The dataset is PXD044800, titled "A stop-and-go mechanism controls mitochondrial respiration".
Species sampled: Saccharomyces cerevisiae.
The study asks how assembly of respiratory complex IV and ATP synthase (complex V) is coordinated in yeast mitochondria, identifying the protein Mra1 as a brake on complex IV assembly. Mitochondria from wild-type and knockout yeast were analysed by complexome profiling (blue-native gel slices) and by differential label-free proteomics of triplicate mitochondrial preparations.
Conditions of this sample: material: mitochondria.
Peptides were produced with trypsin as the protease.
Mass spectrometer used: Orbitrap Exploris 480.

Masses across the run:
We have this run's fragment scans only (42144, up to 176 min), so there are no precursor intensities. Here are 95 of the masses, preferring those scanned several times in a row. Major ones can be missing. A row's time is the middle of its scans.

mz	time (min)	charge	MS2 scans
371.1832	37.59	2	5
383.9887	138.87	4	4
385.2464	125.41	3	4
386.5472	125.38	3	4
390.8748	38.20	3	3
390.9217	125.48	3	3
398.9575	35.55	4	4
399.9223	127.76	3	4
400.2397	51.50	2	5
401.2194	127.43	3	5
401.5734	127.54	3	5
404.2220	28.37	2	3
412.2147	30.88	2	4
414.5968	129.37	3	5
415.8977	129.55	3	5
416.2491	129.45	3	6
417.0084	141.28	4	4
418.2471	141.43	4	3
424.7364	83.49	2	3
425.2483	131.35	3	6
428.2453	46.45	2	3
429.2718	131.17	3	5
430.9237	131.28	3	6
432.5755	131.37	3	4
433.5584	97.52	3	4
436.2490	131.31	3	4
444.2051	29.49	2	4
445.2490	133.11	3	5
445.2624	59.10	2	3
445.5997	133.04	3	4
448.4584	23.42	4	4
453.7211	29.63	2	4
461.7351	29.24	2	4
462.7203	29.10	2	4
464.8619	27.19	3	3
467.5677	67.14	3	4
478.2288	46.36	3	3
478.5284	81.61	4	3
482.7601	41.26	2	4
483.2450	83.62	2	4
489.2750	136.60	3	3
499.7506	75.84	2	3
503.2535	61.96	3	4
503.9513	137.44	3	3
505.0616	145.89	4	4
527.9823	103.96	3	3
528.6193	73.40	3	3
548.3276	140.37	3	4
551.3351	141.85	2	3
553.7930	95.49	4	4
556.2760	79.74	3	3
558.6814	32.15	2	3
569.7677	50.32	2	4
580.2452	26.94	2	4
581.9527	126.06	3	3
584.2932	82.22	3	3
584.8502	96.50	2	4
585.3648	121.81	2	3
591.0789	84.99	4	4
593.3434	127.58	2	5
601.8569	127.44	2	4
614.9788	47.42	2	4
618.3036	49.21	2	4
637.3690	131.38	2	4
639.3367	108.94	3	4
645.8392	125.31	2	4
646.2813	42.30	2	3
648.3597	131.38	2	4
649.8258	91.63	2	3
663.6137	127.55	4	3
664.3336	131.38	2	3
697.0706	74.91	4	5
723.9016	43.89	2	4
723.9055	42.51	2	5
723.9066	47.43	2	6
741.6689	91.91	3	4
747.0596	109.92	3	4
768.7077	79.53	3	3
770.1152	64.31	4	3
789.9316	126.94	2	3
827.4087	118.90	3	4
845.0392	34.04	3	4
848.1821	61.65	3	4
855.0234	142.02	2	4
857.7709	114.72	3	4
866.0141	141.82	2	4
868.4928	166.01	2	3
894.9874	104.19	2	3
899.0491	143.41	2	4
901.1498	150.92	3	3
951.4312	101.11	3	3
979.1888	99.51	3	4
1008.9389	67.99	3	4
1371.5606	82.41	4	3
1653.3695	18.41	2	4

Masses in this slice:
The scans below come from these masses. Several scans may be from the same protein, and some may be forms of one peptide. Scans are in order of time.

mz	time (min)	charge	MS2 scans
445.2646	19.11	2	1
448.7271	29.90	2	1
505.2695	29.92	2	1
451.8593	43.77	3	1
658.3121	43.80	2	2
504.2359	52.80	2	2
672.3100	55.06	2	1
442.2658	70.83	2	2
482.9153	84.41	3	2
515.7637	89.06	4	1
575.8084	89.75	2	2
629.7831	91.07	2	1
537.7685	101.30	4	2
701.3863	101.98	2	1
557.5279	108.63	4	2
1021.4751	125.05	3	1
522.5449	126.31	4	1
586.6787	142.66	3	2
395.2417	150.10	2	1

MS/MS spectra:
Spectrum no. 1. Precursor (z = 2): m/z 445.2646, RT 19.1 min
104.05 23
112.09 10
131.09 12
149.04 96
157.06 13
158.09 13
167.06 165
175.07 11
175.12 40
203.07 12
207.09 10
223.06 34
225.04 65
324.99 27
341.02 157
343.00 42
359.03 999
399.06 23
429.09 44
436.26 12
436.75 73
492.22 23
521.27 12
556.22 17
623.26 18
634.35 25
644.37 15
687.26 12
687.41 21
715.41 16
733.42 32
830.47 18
Interpretation: RVISSTAR
Chance of being right: 0.90
Alternative assignments: -
Source protein: Dolichol-phosphate mannosyltransferase (DPM1, P14020)
Marked peaks: 112.09 immonium R-NH3 | 158.09 y1-NH3 | 175.12 y1 | 436.26 parent-H2O 2+ | 436.75 parent-NH3 2+ | 521.27 y5 | 634.35 y6 | 644.37 b6 | 687.41 a7 | 715.41 b7 | 733.42 y7

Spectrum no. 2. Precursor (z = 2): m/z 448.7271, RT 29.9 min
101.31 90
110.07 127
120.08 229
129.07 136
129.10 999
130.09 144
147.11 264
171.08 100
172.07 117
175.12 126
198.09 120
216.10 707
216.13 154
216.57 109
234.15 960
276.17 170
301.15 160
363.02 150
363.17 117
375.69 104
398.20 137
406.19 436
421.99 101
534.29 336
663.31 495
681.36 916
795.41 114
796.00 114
Interpretation: TNFKGDSK
Chance of being right: 0.99
Alternative assignments: -
Source protein: Holocytochrome-c1 synthase (CYT2, Q00873)
Marked peaks: 120.08 immonium F | 129.10 y1-H2O | 130.09 y1-NH3 | 147.11 y1 | 198.09 b2-H2O | 216.10 b2 | 216.13 y2-H2O | 234.15 y2 | 276.17 int. FK | 301.15 int. KGD | 363.17 b3 | 398.20 y7 2+ | 406.19 y4 | 534.29 y5 | 663.31 b6 | 681.36 y6 | 795.41 y7

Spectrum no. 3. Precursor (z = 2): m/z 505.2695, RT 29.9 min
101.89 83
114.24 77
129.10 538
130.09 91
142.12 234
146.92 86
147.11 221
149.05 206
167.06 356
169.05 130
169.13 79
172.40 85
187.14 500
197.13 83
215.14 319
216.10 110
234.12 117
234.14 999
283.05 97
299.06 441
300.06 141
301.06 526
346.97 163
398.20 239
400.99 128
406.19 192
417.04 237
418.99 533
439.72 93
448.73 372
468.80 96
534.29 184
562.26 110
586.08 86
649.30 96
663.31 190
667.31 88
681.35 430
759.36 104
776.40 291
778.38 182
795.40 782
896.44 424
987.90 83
Against scan 2, this peptide measures about 113.08 Da heavier. Recurring here: that scan's y1, y2, y4, y5, y6, y7 and y7 2+. Shifted by that mass: scan 2's b6 to 776.40 (b7 here).
Interpretation: LTNFKGDSK
Chance of being right: 0.99
Alternative assignments: -
Source protein: Holocytochrome-c1 synthase (CYT2, Q00873)
Marked peaks: 129.10 y1-H2O | 130.09 y1-NH3 | 147.11 y1 | 187.14 a2 | 197.13 b2-H2O | 215.14 b2 | 216.10 int. TN | 234.14 y2 | 398.20 y7 2+ | 406.19 y4 | 439.72 y8-H2O 2+ | 448.73 y8 2+ | 534.29 y5 | 681.35 y6 | 759.36 b7-NH3 | 776.40 b7 | 778.38 y7-NH3 | 795.40 y7 | 896.44 y8

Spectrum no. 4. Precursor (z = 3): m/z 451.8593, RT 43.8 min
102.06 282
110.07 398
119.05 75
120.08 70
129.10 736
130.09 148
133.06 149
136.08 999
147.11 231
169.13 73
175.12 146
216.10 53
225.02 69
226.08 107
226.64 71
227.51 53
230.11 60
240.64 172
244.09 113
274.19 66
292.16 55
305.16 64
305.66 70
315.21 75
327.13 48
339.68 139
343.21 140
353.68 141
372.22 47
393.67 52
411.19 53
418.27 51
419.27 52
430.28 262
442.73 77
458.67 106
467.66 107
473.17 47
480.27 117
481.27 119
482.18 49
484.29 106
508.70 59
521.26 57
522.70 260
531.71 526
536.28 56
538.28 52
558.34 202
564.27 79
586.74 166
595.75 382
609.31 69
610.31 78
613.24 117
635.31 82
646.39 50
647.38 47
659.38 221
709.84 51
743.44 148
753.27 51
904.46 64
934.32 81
Interpretation: YKVENEDQYK with a calcium ion in place of two protons (+37.947 Da); the site is not settled
Chance of being right: 0.90
Alternative assignments: -
Source protein: Cytochrome c oxidase subunit 6, mitochondrial (COX6, P00427)
Marked peaks: 102.06 immonium E | 129.10 y1-H2O | 130.09 y1-NH3 | 136.08 immonium Y | 147.11 y1 | 292.16 b2 | 458.67 b7 2+ | 473.17 y7-H2O 2+ | 522.70 b8 2+ | 531.71 y8 2+ | 586.74 y9-H2O 2+ | 595.75 y9 2+

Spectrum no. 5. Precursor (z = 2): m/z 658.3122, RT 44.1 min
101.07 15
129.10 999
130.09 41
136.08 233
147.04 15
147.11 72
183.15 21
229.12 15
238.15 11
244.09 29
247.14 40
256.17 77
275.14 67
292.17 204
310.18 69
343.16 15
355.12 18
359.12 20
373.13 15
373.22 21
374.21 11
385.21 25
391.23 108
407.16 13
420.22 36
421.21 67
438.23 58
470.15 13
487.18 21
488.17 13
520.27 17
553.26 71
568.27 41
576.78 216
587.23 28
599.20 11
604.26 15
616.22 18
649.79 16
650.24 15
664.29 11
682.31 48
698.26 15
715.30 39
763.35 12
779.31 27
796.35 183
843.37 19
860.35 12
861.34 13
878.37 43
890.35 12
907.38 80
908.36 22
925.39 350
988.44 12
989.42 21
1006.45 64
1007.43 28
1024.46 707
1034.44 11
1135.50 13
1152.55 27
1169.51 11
Against scan 4, the neutral mass is about 37.95 Da lighter. Shared peaks include that scan's b2 and y1. Moved by the same mass, divided by the ion's charge: that scan's y9 2+ to 576.78.
Interpretation: YKVENEDQYK
Chance of being right: 0.99
Alternative assignments: -
Source protein: Cytochrome c oxidase subunit 6, mitochondrial (COX6, P00427)
Marked peaks: 101.07 immonium Q | 129.10 y1-H2O | 130.09 y1-NH3 | 136.08 immonium Y | 147.11 y1 | 229.12 int. VE | 244.09 int. EN | 275.14 b2-NH3 | 292.17 b2 | 310.18 y2 | 343.16 int. VEN | 355.12 int. ENE-H2O | 359.12 int. NED | 373.13 int. ENE | 373.22 b3-H2O | 374.21 b3-NH3 | 391.23 b3 | 407.16 int. DQY | 420.22 y3-H2O | 421.21 y3-NH3 | 438.23 y3 | 487.18 int. NEDQ | 488.17 int. ENED | 520.27 b4 | 553.26 y4 | 568.27 y9-NH3 2+ | 576.78 y9 2+ | 664.29 y5-H2O | 682.31 y5 | 796.35 y6 | 907.38 y7-H2O | 908.36 y7-NH3 | 925.39 y7 | 988.44 b8-H2O | 989.42 b8-NH3 | 1006.45 b8 | 1007.43 y8-NH3 | 1024.46 y8 | 1152.55 y9 | 1169.51 b9

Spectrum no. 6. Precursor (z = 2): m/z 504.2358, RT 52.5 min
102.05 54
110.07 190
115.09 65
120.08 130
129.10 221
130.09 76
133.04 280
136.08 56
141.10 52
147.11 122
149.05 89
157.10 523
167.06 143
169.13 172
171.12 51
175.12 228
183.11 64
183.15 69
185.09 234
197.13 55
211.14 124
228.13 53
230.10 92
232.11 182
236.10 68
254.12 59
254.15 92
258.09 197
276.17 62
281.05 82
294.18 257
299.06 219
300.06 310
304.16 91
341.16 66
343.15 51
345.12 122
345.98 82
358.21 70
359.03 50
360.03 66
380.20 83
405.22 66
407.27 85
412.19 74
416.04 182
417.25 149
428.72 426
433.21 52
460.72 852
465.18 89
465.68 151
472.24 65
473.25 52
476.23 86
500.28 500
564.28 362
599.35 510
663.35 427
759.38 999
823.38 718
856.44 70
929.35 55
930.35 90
Interpretation: SPC(+57.02)VM(+15.99)IER
Chance of being right: 0.99
Alternative assignments: -
Source protein: Mitochondrial protein PET191 (PET191, Q02772)
Marked peaks: 102.05 immonium E | 133.04 immonium C(cam) | 157.10 a2 | 175.12 y1 | 185.09 b2 | 304.16 y2 | 345.12 b3 | 380.20 y6-CH4SO 2+ | 412.19 y6 2+ | 417.25 y3 | 428.72 y7-CH4SO 2+ | 460.72 y7 2+ | 500.28 y4-CH4SO | 564.28 y4 | 599.35 y5-CH4SO | 663.35 y5 | 759.38 y6-CH4SO | 823.38 y6

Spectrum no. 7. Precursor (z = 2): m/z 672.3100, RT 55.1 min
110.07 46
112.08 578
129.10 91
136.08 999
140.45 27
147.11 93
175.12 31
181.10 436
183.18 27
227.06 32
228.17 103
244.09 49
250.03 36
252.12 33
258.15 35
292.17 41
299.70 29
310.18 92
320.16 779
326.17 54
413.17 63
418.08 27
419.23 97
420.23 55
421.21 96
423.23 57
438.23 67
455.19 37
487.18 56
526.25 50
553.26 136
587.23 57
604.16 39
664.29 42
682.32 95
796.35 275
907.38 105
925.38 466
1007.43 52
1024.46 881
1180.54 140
Compared with scan 5, this peptide measures about 28.00 Da heavier. Shared peaks include scan 5's y1, y2, y3, y4, y5, y6, y7 and y8. Shifted by that mass: scan 5's b2 to 320.16, b3 to 419.23, y9 to 1180.54.
Interpretation: YK(+27.99)VENEDQYK
Chance of being right: 0.90
Alternative assignments: -
Source protein: Cytochrome c oxidase subunit 6, mitochondrial (COX6, P00427)
Marked peaks: 129.10 y1-H2O | 136.08 immonium Y | 147.11 y1 | 244.09 int. EN | 292.17 a2 | 310.18 y2 | 320.16 b2 | 419.23 b3 | 420.23 y3-H2O | 421.21 y3-NH3 | 438.23 y3 | 487.18 int. NEDQ | 553.26 y4 | 664.29 y5-H2O | 682.32 y5 | 796.35 y6 | 907.38 y7-H2O | 925.38 y7 | 1007.43 y8-NH3 | 1024.46 y8 | 1180.54 y9

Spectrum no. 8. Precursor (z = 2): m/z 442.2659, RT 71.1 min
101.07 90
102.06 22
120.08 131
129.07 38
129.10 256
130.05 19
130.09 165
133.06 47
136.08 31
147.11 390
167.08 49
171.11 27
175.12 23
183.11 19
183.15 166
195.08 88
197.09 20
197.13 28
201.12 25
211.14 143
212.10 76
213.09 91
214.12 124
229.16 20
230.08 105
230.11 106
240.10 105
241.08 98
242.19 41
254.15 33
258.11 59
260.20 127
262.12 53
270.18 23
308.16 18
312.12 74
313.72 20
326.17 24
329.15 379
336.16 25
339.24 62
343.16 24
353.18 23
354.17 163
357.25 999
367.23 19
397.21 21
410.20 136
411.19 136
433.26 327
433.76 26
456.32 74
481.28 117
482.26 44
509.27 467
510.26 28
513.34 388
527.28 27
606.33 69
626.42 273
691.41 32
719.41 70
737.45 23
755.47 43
Interpretation: QELGVPLK
Chance of being right: 0.99
Alternative assignments: -
Source protein: Cytochrome c oxidase subunit 6, mitochondrial (COX6, P00427)
Marked peaks: 101.07 a1 | 102.06 immonium E | 129.10 y1-H2O | 130.09 y1-NH3 | 147.11 y1 | 171.11 int. LG | 183.15 int. PL-CO | 197.13 int. VP | 211.14 int. PL | 230.11 a2 | 240.10 b2-H2O | 241.08 b2-NH3 | 242.19 y2-H2O | 254.15 int. GVP | 258.11 b2 | 260.20 y2 | 270.18 int. LGV | 313.72 y6 2+ | 339.24 y3-H2O | 353.18 b3-H2O | 354.17 b3-NH3 | 357.25 y3 | 367.23 int. LGVP | 410.20 b4-H2O | 411.19 b4-NH3 | 433.26 parent-H2O 2+ | 433.76 parent-NH3 2+ | 456.32 y4 | 509.27 b5-H2O | 510.26 b5-NH3 | 513.34 y5 | 527.28 b5 | 606.33 b6-H2O | 626.42 y6 | 719.41 b7-H2O | 755.47 y7

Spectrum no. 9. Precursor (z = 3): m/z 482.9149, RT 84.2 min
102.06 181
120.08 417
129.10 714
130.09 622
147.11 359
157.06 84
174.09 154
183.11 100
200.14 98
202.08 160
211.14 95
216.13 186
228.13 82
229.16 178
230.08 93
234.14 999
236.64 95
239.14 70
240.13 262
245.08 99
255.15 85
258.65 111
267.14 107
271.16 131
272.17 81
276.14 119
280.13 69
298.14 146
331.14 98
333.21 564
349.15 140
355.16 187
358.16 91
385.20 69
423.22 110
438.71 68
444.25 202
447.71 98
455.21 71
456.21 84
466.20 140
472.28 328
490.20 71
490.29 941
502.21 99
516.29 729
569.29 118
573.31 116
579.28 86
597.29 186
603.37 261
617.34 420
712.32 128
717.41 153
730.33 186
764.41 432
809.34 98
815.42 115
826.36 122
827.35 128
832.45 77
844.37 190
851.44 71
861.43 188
Interpretation: no peptide assigned

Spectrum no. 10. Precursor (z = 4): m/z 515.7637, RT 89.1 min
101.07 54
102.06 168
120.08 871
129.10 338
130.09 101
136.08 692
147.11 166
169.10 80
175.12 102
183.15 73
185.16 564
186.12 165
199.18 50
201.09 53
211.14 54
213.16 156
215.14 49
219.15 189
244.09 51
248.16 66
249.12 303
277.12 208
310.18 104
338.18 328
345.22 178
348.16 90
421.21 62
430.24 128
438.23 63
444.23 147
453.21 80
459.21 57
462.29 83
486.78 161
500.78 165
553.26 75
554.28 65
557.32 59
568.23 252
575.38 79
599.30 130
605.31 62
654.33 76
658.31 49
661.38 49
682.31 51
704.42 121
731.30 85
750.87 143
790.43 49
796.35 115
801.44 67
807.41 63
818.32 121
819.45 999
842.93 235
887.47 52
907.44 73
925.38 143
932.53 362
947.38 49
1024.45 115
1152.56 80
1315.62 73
Against scan 5, this peptide measures about 744.42 Da heavier. The peaks in common include scan 5's y2, y3, y4, y5, y6, y7, y8 and y9.
Interpretation: VFEALK(+57.02)YKVENEDQYK
Chance of being right: 0.90
Alternative assignments: -
Source protein: Cytochrome c oxidase subunit 6, mitochondrial (COX6, P00427)
Marked peaks: 101.07 immonium Q | 102.06 immonium E | 120.08 immonium F | 129.10 y1-H2O | 130.09 y1-NH3 | 136.08 immonium Y | 147.11 y1 | 219.15 a2 | 310.18 y2 | 348.16 int. FEA | 421.21 y3-NH3 | 438.23 y3 | 553.26 y4 | 605.31 y14 3+ | 654.33 y15 3+ | 658.31 y10 2+ | 682.31 y5 | 750.87 y11 2+ | 796.35 y6 | 807.41 y12 2+ | 842.93 y13 2+ | 907.44 y14 2+ | 925.38 y7 | 1024.45 y8 | 1152.56 y9 | 1315.62 y10

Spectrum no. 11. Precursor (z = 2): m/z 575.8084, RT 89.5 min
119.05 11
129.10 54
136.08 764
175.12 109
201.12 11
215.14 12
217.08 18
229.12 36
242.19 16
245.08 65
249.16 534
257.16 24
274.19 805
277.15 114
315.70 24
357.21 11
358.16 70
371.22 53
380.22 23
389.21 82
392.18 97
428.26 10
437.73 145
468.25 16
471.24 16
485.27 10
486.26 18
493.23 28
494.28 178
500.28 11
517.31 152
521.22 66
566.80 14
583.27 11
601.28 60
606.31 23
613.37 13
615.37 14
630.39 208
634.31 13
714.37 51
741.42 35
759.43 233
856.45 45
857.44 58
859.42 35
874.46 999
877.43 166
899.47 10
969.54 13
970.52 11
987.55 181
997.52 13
Interpretation: YLDELKDVR
Chance of being right: 0.99
Alternative assignments: -
Source protein: Cytochrome c oxidase subunit 6, mitochondrial (COX6, P00427)
Marked peaks: 136.08 immonium Y | 175.12 y1 | 201.12 int. LD-CO | 217.08 int. DE-CO | 229.12 int. LD | 242.19 int. LK | 245.08 int. DE | 249.16 a2 | 257.16 y2-NH3 | 274.19 y2 | 277.15 b2 | 315.70 y5 2+ | 357.21 int. LKD | 358.16 int. LDE | 371.22 y6-H2O 2+ | 380.22 y6 2+ | 389.21 y3 | 392.18 b3 | 437.73 y7 2+ | 471.24 int. LDEL | 485.27 y8-H2O 2+ | 486.26 int. DELK | 493.23 a4 | 494.28 y8 2+ | 500.28 y4-NH3 | 517.31 y4 | 521.22 b4 | 566.80 parent-H2O 2+ | 606.31 a5 | 613.37 y5-NH3 | 630.39 y5 | 634.31 b5 | 741.42 y6-H2O | 759.43 y6 | 856.45 y7-H2O | 857.44 y7-NH3 | 859.42 b7-H2O | 874.46 y7 | 877.43 b7 | 969.54 y8-H2O | 970.52 y8-NH3 | 987.55 y8

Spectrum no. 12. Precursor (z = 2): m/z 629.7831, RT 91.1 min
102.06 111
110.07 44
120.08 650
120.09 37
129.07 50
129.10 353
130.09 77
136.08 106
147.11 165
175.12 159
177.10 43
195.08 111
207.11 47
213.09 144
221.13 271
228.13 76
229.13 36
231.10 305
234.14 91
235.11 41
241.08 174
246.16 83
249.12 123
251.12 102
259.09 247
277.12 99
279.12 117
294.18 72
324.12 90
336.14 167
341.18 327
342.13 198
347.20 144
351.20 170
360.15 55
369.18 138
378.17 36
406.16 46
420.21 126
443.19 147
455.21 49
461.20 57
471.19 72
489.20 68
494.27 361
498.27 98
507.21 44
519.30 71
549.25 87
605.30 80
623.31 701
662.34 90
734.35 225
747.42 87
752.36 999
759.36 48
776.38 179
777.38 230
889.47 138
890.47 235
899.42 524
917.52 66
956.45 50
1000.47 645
Interpretation: EETFEEFTAR
Chance of being right: 0.99
Alternative assignments: -
Source protein: Cytochrome c oxidase subunit 6, mitochondrial (COX6, P00427)
Marked peaks: 102.06 a1 | 120.08 immonium F | 175.12 y1 | 221.13 int. TF-CO | 229.13 y2-NH3 | 231.10 a2 | 241.08 b2-H2O | 246.16 y2 | 249.12 int. TF | 259.09 b2 | 277.12 int. FE | 342.13 b3-H2O | 347.20 y3 | 378.17 int. ETF | 406.16 int. FEE | 489.20 b4-H2O | 494.27 y4 | 507.21 b4 | 605.30 y5-H2O | 623.31 y5 | 734.35 y6-H2O | 752.36 y6 | 899.42 y7 | 1000.47 y8

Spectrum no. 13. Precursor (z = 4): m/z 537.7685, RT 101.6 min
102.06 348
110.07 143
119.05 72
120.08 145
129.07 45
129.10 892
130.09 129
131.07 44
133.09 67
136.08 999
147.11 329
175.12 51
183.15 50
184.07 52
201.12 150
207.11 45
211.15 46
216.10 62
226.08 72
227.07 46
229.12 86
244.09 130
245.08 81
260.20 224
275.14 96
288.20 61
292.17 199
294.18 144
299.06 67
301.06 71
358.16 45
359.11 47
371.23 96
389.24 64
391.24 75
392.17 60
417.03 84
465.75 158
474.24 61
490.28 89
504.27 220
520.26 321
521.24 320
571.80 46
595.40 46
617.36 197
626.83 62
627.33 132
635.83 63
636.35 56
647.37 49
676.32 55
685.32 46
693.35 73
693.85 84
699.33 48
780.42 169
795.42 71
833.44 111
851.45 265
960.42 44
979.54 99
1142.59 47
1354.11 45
Against scan 5, the neutral mass is about 832.44 Da heavier. Recurring here: that scan's b2, b3 and y1. Shifted by that mass: scan 5's y2 to 1142.59 (y9 here).
Interpretation: YKVENEDQYKAYLDELK
Chance of being right: 0.99
Alternative assignments: -
Source protein: Cytochrome c oxidase subunit 6, mitochondrial (COX6, P00427)
Marked peaks: 102.06 immonium E | 129.10 y1-H2O | 130.09 y1-NH3 | 136.08 immonium Y | 147.11 y1 | 201.12 int. VE-CO | 216.10 int. EN-CO | 226.08 int. EN-H2O | 227.07 int. ED-H2O | 229.12 int. VE | 244.09 int. EN | 245.08 int. ED | 260.20 y2 | 275.14 b2-NH3 | 292.17 b2 | 358.16 int. LDE | 371.23 y3-H2O | 389.24 y3 | 391.24 b3 | 490.28 y8 2+ | 504.27 y4 | 571.80 y9 2+ | 617.36 y5 | 626.83 y10-H2O 2+ | 627.33 y10-NH3 2+ | 635.83 y10 2+ | 676.32 b11-NH3 2+ | 693.35 y11 2+ | 780.42 y6 | 833.44 y7-H2O | 851.45 y7 | 979.54 y8 | 1142.59 y9

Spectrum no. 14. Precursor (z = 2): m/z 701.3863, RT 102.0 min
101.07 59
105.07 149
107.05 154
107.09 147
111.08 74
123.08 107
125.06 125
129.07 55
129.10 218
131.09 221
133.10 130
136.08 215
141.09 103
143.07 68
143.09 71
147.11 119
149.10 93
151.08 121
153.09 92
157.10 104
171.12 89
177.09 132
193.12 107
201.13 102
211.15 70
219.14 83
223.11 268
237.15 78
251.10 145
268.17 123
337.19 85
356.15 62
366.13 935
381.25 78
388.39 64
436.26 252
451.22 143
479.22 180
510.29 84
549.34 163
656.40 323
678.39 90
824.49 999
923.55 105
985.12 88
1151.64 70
Interpretation: SYDLVPAPAVIEK
Chance of being right: 0.99
Alternative assignments: -
Source protein: Cytochrome c oxidase subunit 6, mitochondrial (COX6, P00427)
Marked peaks: 129.10 y1-H2O | 136.08 immonium Y | 147.11 y1 | 223.11 a2 | 251.10 b2 | 268.17 int. VPA | 337.19 int. PAPA | 366.13 b3 | 381.25 int. LVPA | 436.26 int. PAPAV | 479.22 b4 | 510.29 int. PAVIE | 549.34 int. PAPAVI | 656.40 y6 | 824.49 y8 | 923.55 y9

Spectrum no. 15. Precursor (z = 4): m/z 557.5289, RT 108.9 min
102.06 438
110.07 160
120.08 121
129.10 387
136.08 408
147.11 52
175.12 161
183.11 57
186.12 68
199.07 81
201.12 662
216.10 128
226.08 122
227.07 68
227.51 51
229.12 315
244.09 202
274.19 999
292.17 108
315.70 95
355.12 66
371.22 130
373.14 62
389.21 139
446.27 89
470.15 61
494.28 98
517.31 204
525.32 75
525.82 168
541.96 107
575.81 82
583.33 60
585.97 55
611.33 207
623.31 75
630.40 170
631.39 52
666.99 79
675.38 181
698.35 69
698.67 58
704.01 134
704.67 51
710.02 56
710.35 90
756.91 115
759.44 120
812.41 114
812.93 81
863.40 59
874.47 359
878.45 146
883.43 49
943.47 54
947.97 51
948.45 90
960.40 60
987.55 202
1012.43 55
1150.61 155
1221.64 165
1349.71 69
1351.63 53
Compared with scan 11, the neutral mass is about 1076.48 Da heavier. Recurring here: that scan's y3, y4, y5, y5 2+, y6, y7, y8 and y8 2+.
Interpretation: VENEDQYKAYLDELKDVR
Chance of being right: 0.99
Alternative assignments: -
Source protein: Cytochrome c oxidase subunit 6, mitochondrial (COX6, P00427)
Marked peaks: 102.06 immonium E | 136.08 immonium Y | 175.12 y1 | 201.12 a2 | 216.10 int. EN-CO | 226.08 int. EN-H2O | 229.12 b2 | 244.09 int. EN | 274.19 y2 | 315.70 y5 2+ | 355.12 int. ENE-H2O | 371.22 y6-H2O 2+ | 373.14 int. ENE | 389.21 y3 | 494.28 y8 2+ | 517.31 y4 | 575.81 y9 2+ | 585.97 y14 3+ | 611.33 y10 2+ | 630.40 y5 | 666.99 y16 3+ | 675.38 y11 2+ | 710.02 y17 3+ | 710.35 y17 3+ M+1 | 756.91 y12 2+ | 759.44 y6 | 812.41 y13-NH3 2+ | 874.47 y7 | 878.45 y14 2+ | 987.55 y8 | 1150.61 y9 | 1221.64 y10

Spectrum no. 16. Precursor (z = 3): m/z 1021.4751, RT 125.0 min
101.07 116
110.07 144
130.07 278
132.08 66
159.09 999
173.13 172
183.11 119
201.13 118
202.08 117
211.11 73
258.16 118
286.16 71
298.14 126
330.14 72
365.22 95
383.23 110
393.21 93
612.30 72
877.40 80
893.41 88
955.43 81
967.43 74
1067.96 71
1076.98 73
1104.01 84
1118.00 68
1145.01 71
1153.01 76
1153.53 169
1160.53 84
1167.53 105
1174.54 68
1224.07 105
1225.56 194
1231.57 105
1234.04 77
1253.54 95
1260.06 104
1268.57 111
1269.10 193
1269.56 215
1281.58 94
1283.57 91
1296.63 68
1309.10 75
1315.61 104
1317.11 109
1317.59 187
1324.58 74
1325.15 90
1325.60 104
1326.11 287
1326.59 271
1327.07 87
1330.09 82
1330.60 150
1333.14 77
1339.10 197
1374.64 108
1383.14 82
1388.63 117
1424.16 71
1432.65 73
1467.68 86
Interpretation: SLGHGYLNFEDKEEAEKAM(+15.99)EELNYTK as its M+1 isotope
Chance of being right: 0.55
Alternative assignments: -
Source protein: Protein PES4 (PES4, P39684), if the peptide is right
Marked peaks: 110.07 immonium H | 173.13 a2 | 183.11 b2-H2O | 201.13 b2 | 393.21 y3-H2O | 1167.53 y19 2+ | 1224.07 y20 2+ | 1225.56 y10-NH3 | 1260.06 b22-H2O 2+ | 1269.10 b22 2+ | 1317.11 b23-H2O 2+ | 1317.59 b23-NH3 2+ | 1325.60 y22-NH3 2+ | 1326.11 b23 2+

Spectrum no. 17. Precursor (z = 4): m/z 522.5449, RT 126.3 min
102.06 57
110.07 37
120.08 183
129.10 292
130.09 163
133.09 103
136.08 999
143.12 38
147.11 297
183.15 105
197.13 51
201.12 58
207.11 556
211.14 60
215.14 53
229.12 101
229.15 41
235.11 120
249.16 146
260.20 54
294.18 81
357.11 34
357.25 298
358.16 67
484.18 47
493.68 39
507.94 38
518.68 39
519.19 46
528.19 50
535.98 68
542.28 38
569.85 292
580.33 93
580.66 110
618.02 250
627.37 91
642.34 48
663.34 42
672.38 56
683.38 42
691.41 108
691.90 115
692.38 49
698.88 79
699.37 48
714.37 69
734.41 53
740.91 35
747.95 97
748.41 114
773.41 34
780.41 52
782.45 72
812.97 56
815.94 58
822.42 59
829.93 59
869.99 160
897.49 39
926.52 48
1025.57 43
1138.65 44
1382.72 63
Interpretation: AYLDELKDVRQELGVPLK as its M+1 isotope
Chance of being right: 0.99
Alternative assignments: -
Source protein: Cytochrome c oxidase subunit 6, mitochondrial (COX6, P00427)
Marked peaks: 102.06 immonium E | 129.10 y1-H2O | 130.09 y1-NH3 | 136.08 immonium Y | 147.11 y1 | 183.15 int. PL-CO | 197.13 int. VP | 201.12 int. LD-CO | 207.11 a2 | 211.14 int. PL | 229.12 int. LD | 235.11 b2 | 260.20 y2 | 357.25 y3 | 358.16 int. LDE | 569.85 y10 2+ | 580.33 y15 3+ | 580.66 y15 3+ M+1 | 618.02 y16 3+ | 627.37 y11 2+ | 672.38 y17 3+ | 691.41 y12 2+ | 747.95 y13 2+ | 815.94 b14 2+ | 869.99 y15 2+ | 926.52 y16 2+

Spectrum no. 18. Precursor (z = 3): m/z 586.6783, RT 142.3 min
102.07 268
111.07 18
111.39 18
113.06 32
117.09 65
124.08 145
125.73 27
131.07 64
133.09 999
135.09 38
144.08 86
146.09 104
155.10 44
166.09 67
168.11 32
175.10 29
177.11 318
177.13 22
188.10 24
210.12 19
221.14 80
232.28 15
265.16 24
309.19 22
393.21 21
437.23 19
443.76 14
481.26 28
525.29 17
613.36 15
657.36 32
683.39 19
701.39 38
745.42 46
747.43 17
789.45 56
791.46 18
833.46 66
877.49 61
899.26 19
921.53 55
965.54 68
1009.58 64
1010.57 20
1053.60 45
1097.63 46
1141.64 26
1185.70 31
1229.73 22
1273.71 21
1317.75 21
Interpretation: unidentified

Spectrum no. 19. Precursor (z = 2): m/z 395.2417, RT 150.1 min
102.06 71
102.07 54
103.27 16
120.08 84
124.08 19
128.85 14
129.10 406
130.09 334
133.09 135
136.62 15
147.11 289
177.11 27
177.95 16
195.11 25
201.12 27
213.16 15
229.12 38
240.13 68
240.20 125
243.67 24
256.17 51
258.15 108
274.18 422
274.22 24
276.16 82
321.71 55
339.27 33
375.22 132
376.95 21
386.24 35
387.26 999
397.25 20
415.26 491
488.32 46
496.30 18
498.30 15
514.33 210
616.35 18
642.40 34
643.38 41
Interpretation: LTSLVQ(+0.98)K
Chance of being right: 0.25
Alternative assignments: LTSIVQ(+0.98)K (0.25)
The I/L forms fit the peaks equally well.
Source protein: Cys-Gly metallodipeptidase DUG1 (DUG1, P43616) (or a close relative), if the peptide is right
Marked peaks, taking the likeliest candidate: 129.10 y1-H2O | 130.09 y1-NH3 | 147.11 y1 | 201.12 int. SL | 213.16 int. LV | 258.15 y2-H2O | 274.18 a3 | 276.16 y2 | 375.22 y3 | 386.24 parent-H2O 2+ | 387.26 a4 | 397.25 b4-H2O | 415.26 b4 | 488.32 y4 | 496.30 b5-H2O | 514.33 b5 | 643.38 b6

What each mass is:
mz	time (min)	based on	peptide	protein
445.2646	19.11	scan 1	RVISSTAR	DPM1
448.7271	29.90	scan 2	TNFKGDSK	CYT2
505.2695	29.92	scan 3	LTNFKGDSK	CYT2
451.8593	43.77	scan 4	YKVENEDQYK + a calcium ion in place of two protons (+37.947 Da) (site open)	COX6
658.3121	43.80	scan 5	YKVENEDQYK	COX6
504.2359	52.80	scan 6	SPC(+57.02)VM(+15.99)IER	PET191
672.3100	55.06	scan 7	YK(+27.99)VENEDQYK	COX6
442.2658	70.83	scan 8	QELGVPLK	COX6
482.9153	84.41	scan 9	no label	-
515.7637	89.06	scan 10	VFEALK(+57.02)YKVENEDQYK	COX6
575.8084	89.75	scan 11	YLDELKDVR	COX6
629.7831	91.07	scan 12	EETFEEFTAR	COX6
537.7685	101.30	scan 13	YKVENEDQYKAYLDELK	COX6
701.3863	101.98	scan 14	SYDLVPAPAVIEK	COX6
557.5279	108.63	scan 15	VENEDQYKAYLDELKDVR	COX6
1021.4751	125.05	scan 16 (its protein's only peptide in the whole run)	SLGHGYLNFEDKEEAEKAM(+15.99)EELNYTK as its M+1 isotope (uncertain)	PES4, if the peptide is right (rests on one peptide)
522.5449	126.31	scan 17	AYLDELKDVRQELGVPLK as its M+1 isotope	COX6
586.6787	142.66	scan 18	no label	-
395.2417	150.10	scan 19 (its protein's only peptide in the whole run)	LTSLVQ(+0.98)K (only a guess)	DUG1 (or a close relative), if the peptide is right (rests on one peptide)

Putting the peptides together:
- Scans 2 and 3: 2 peptides of Holocytochrome-c1 synthase (CYT2, Q00873). These scans cover residues 137-145 of its 224 residues.
- Scans 4, 5, 7, 8, 10, 11, 12, 13, 14, 15 and 17: 9 peptides of Cytochrome c oxidase subunit 6, mitochondrial (COX6, P00427). These scans cover residues 46-55, 78-90 and 107-140 of its 148 residues.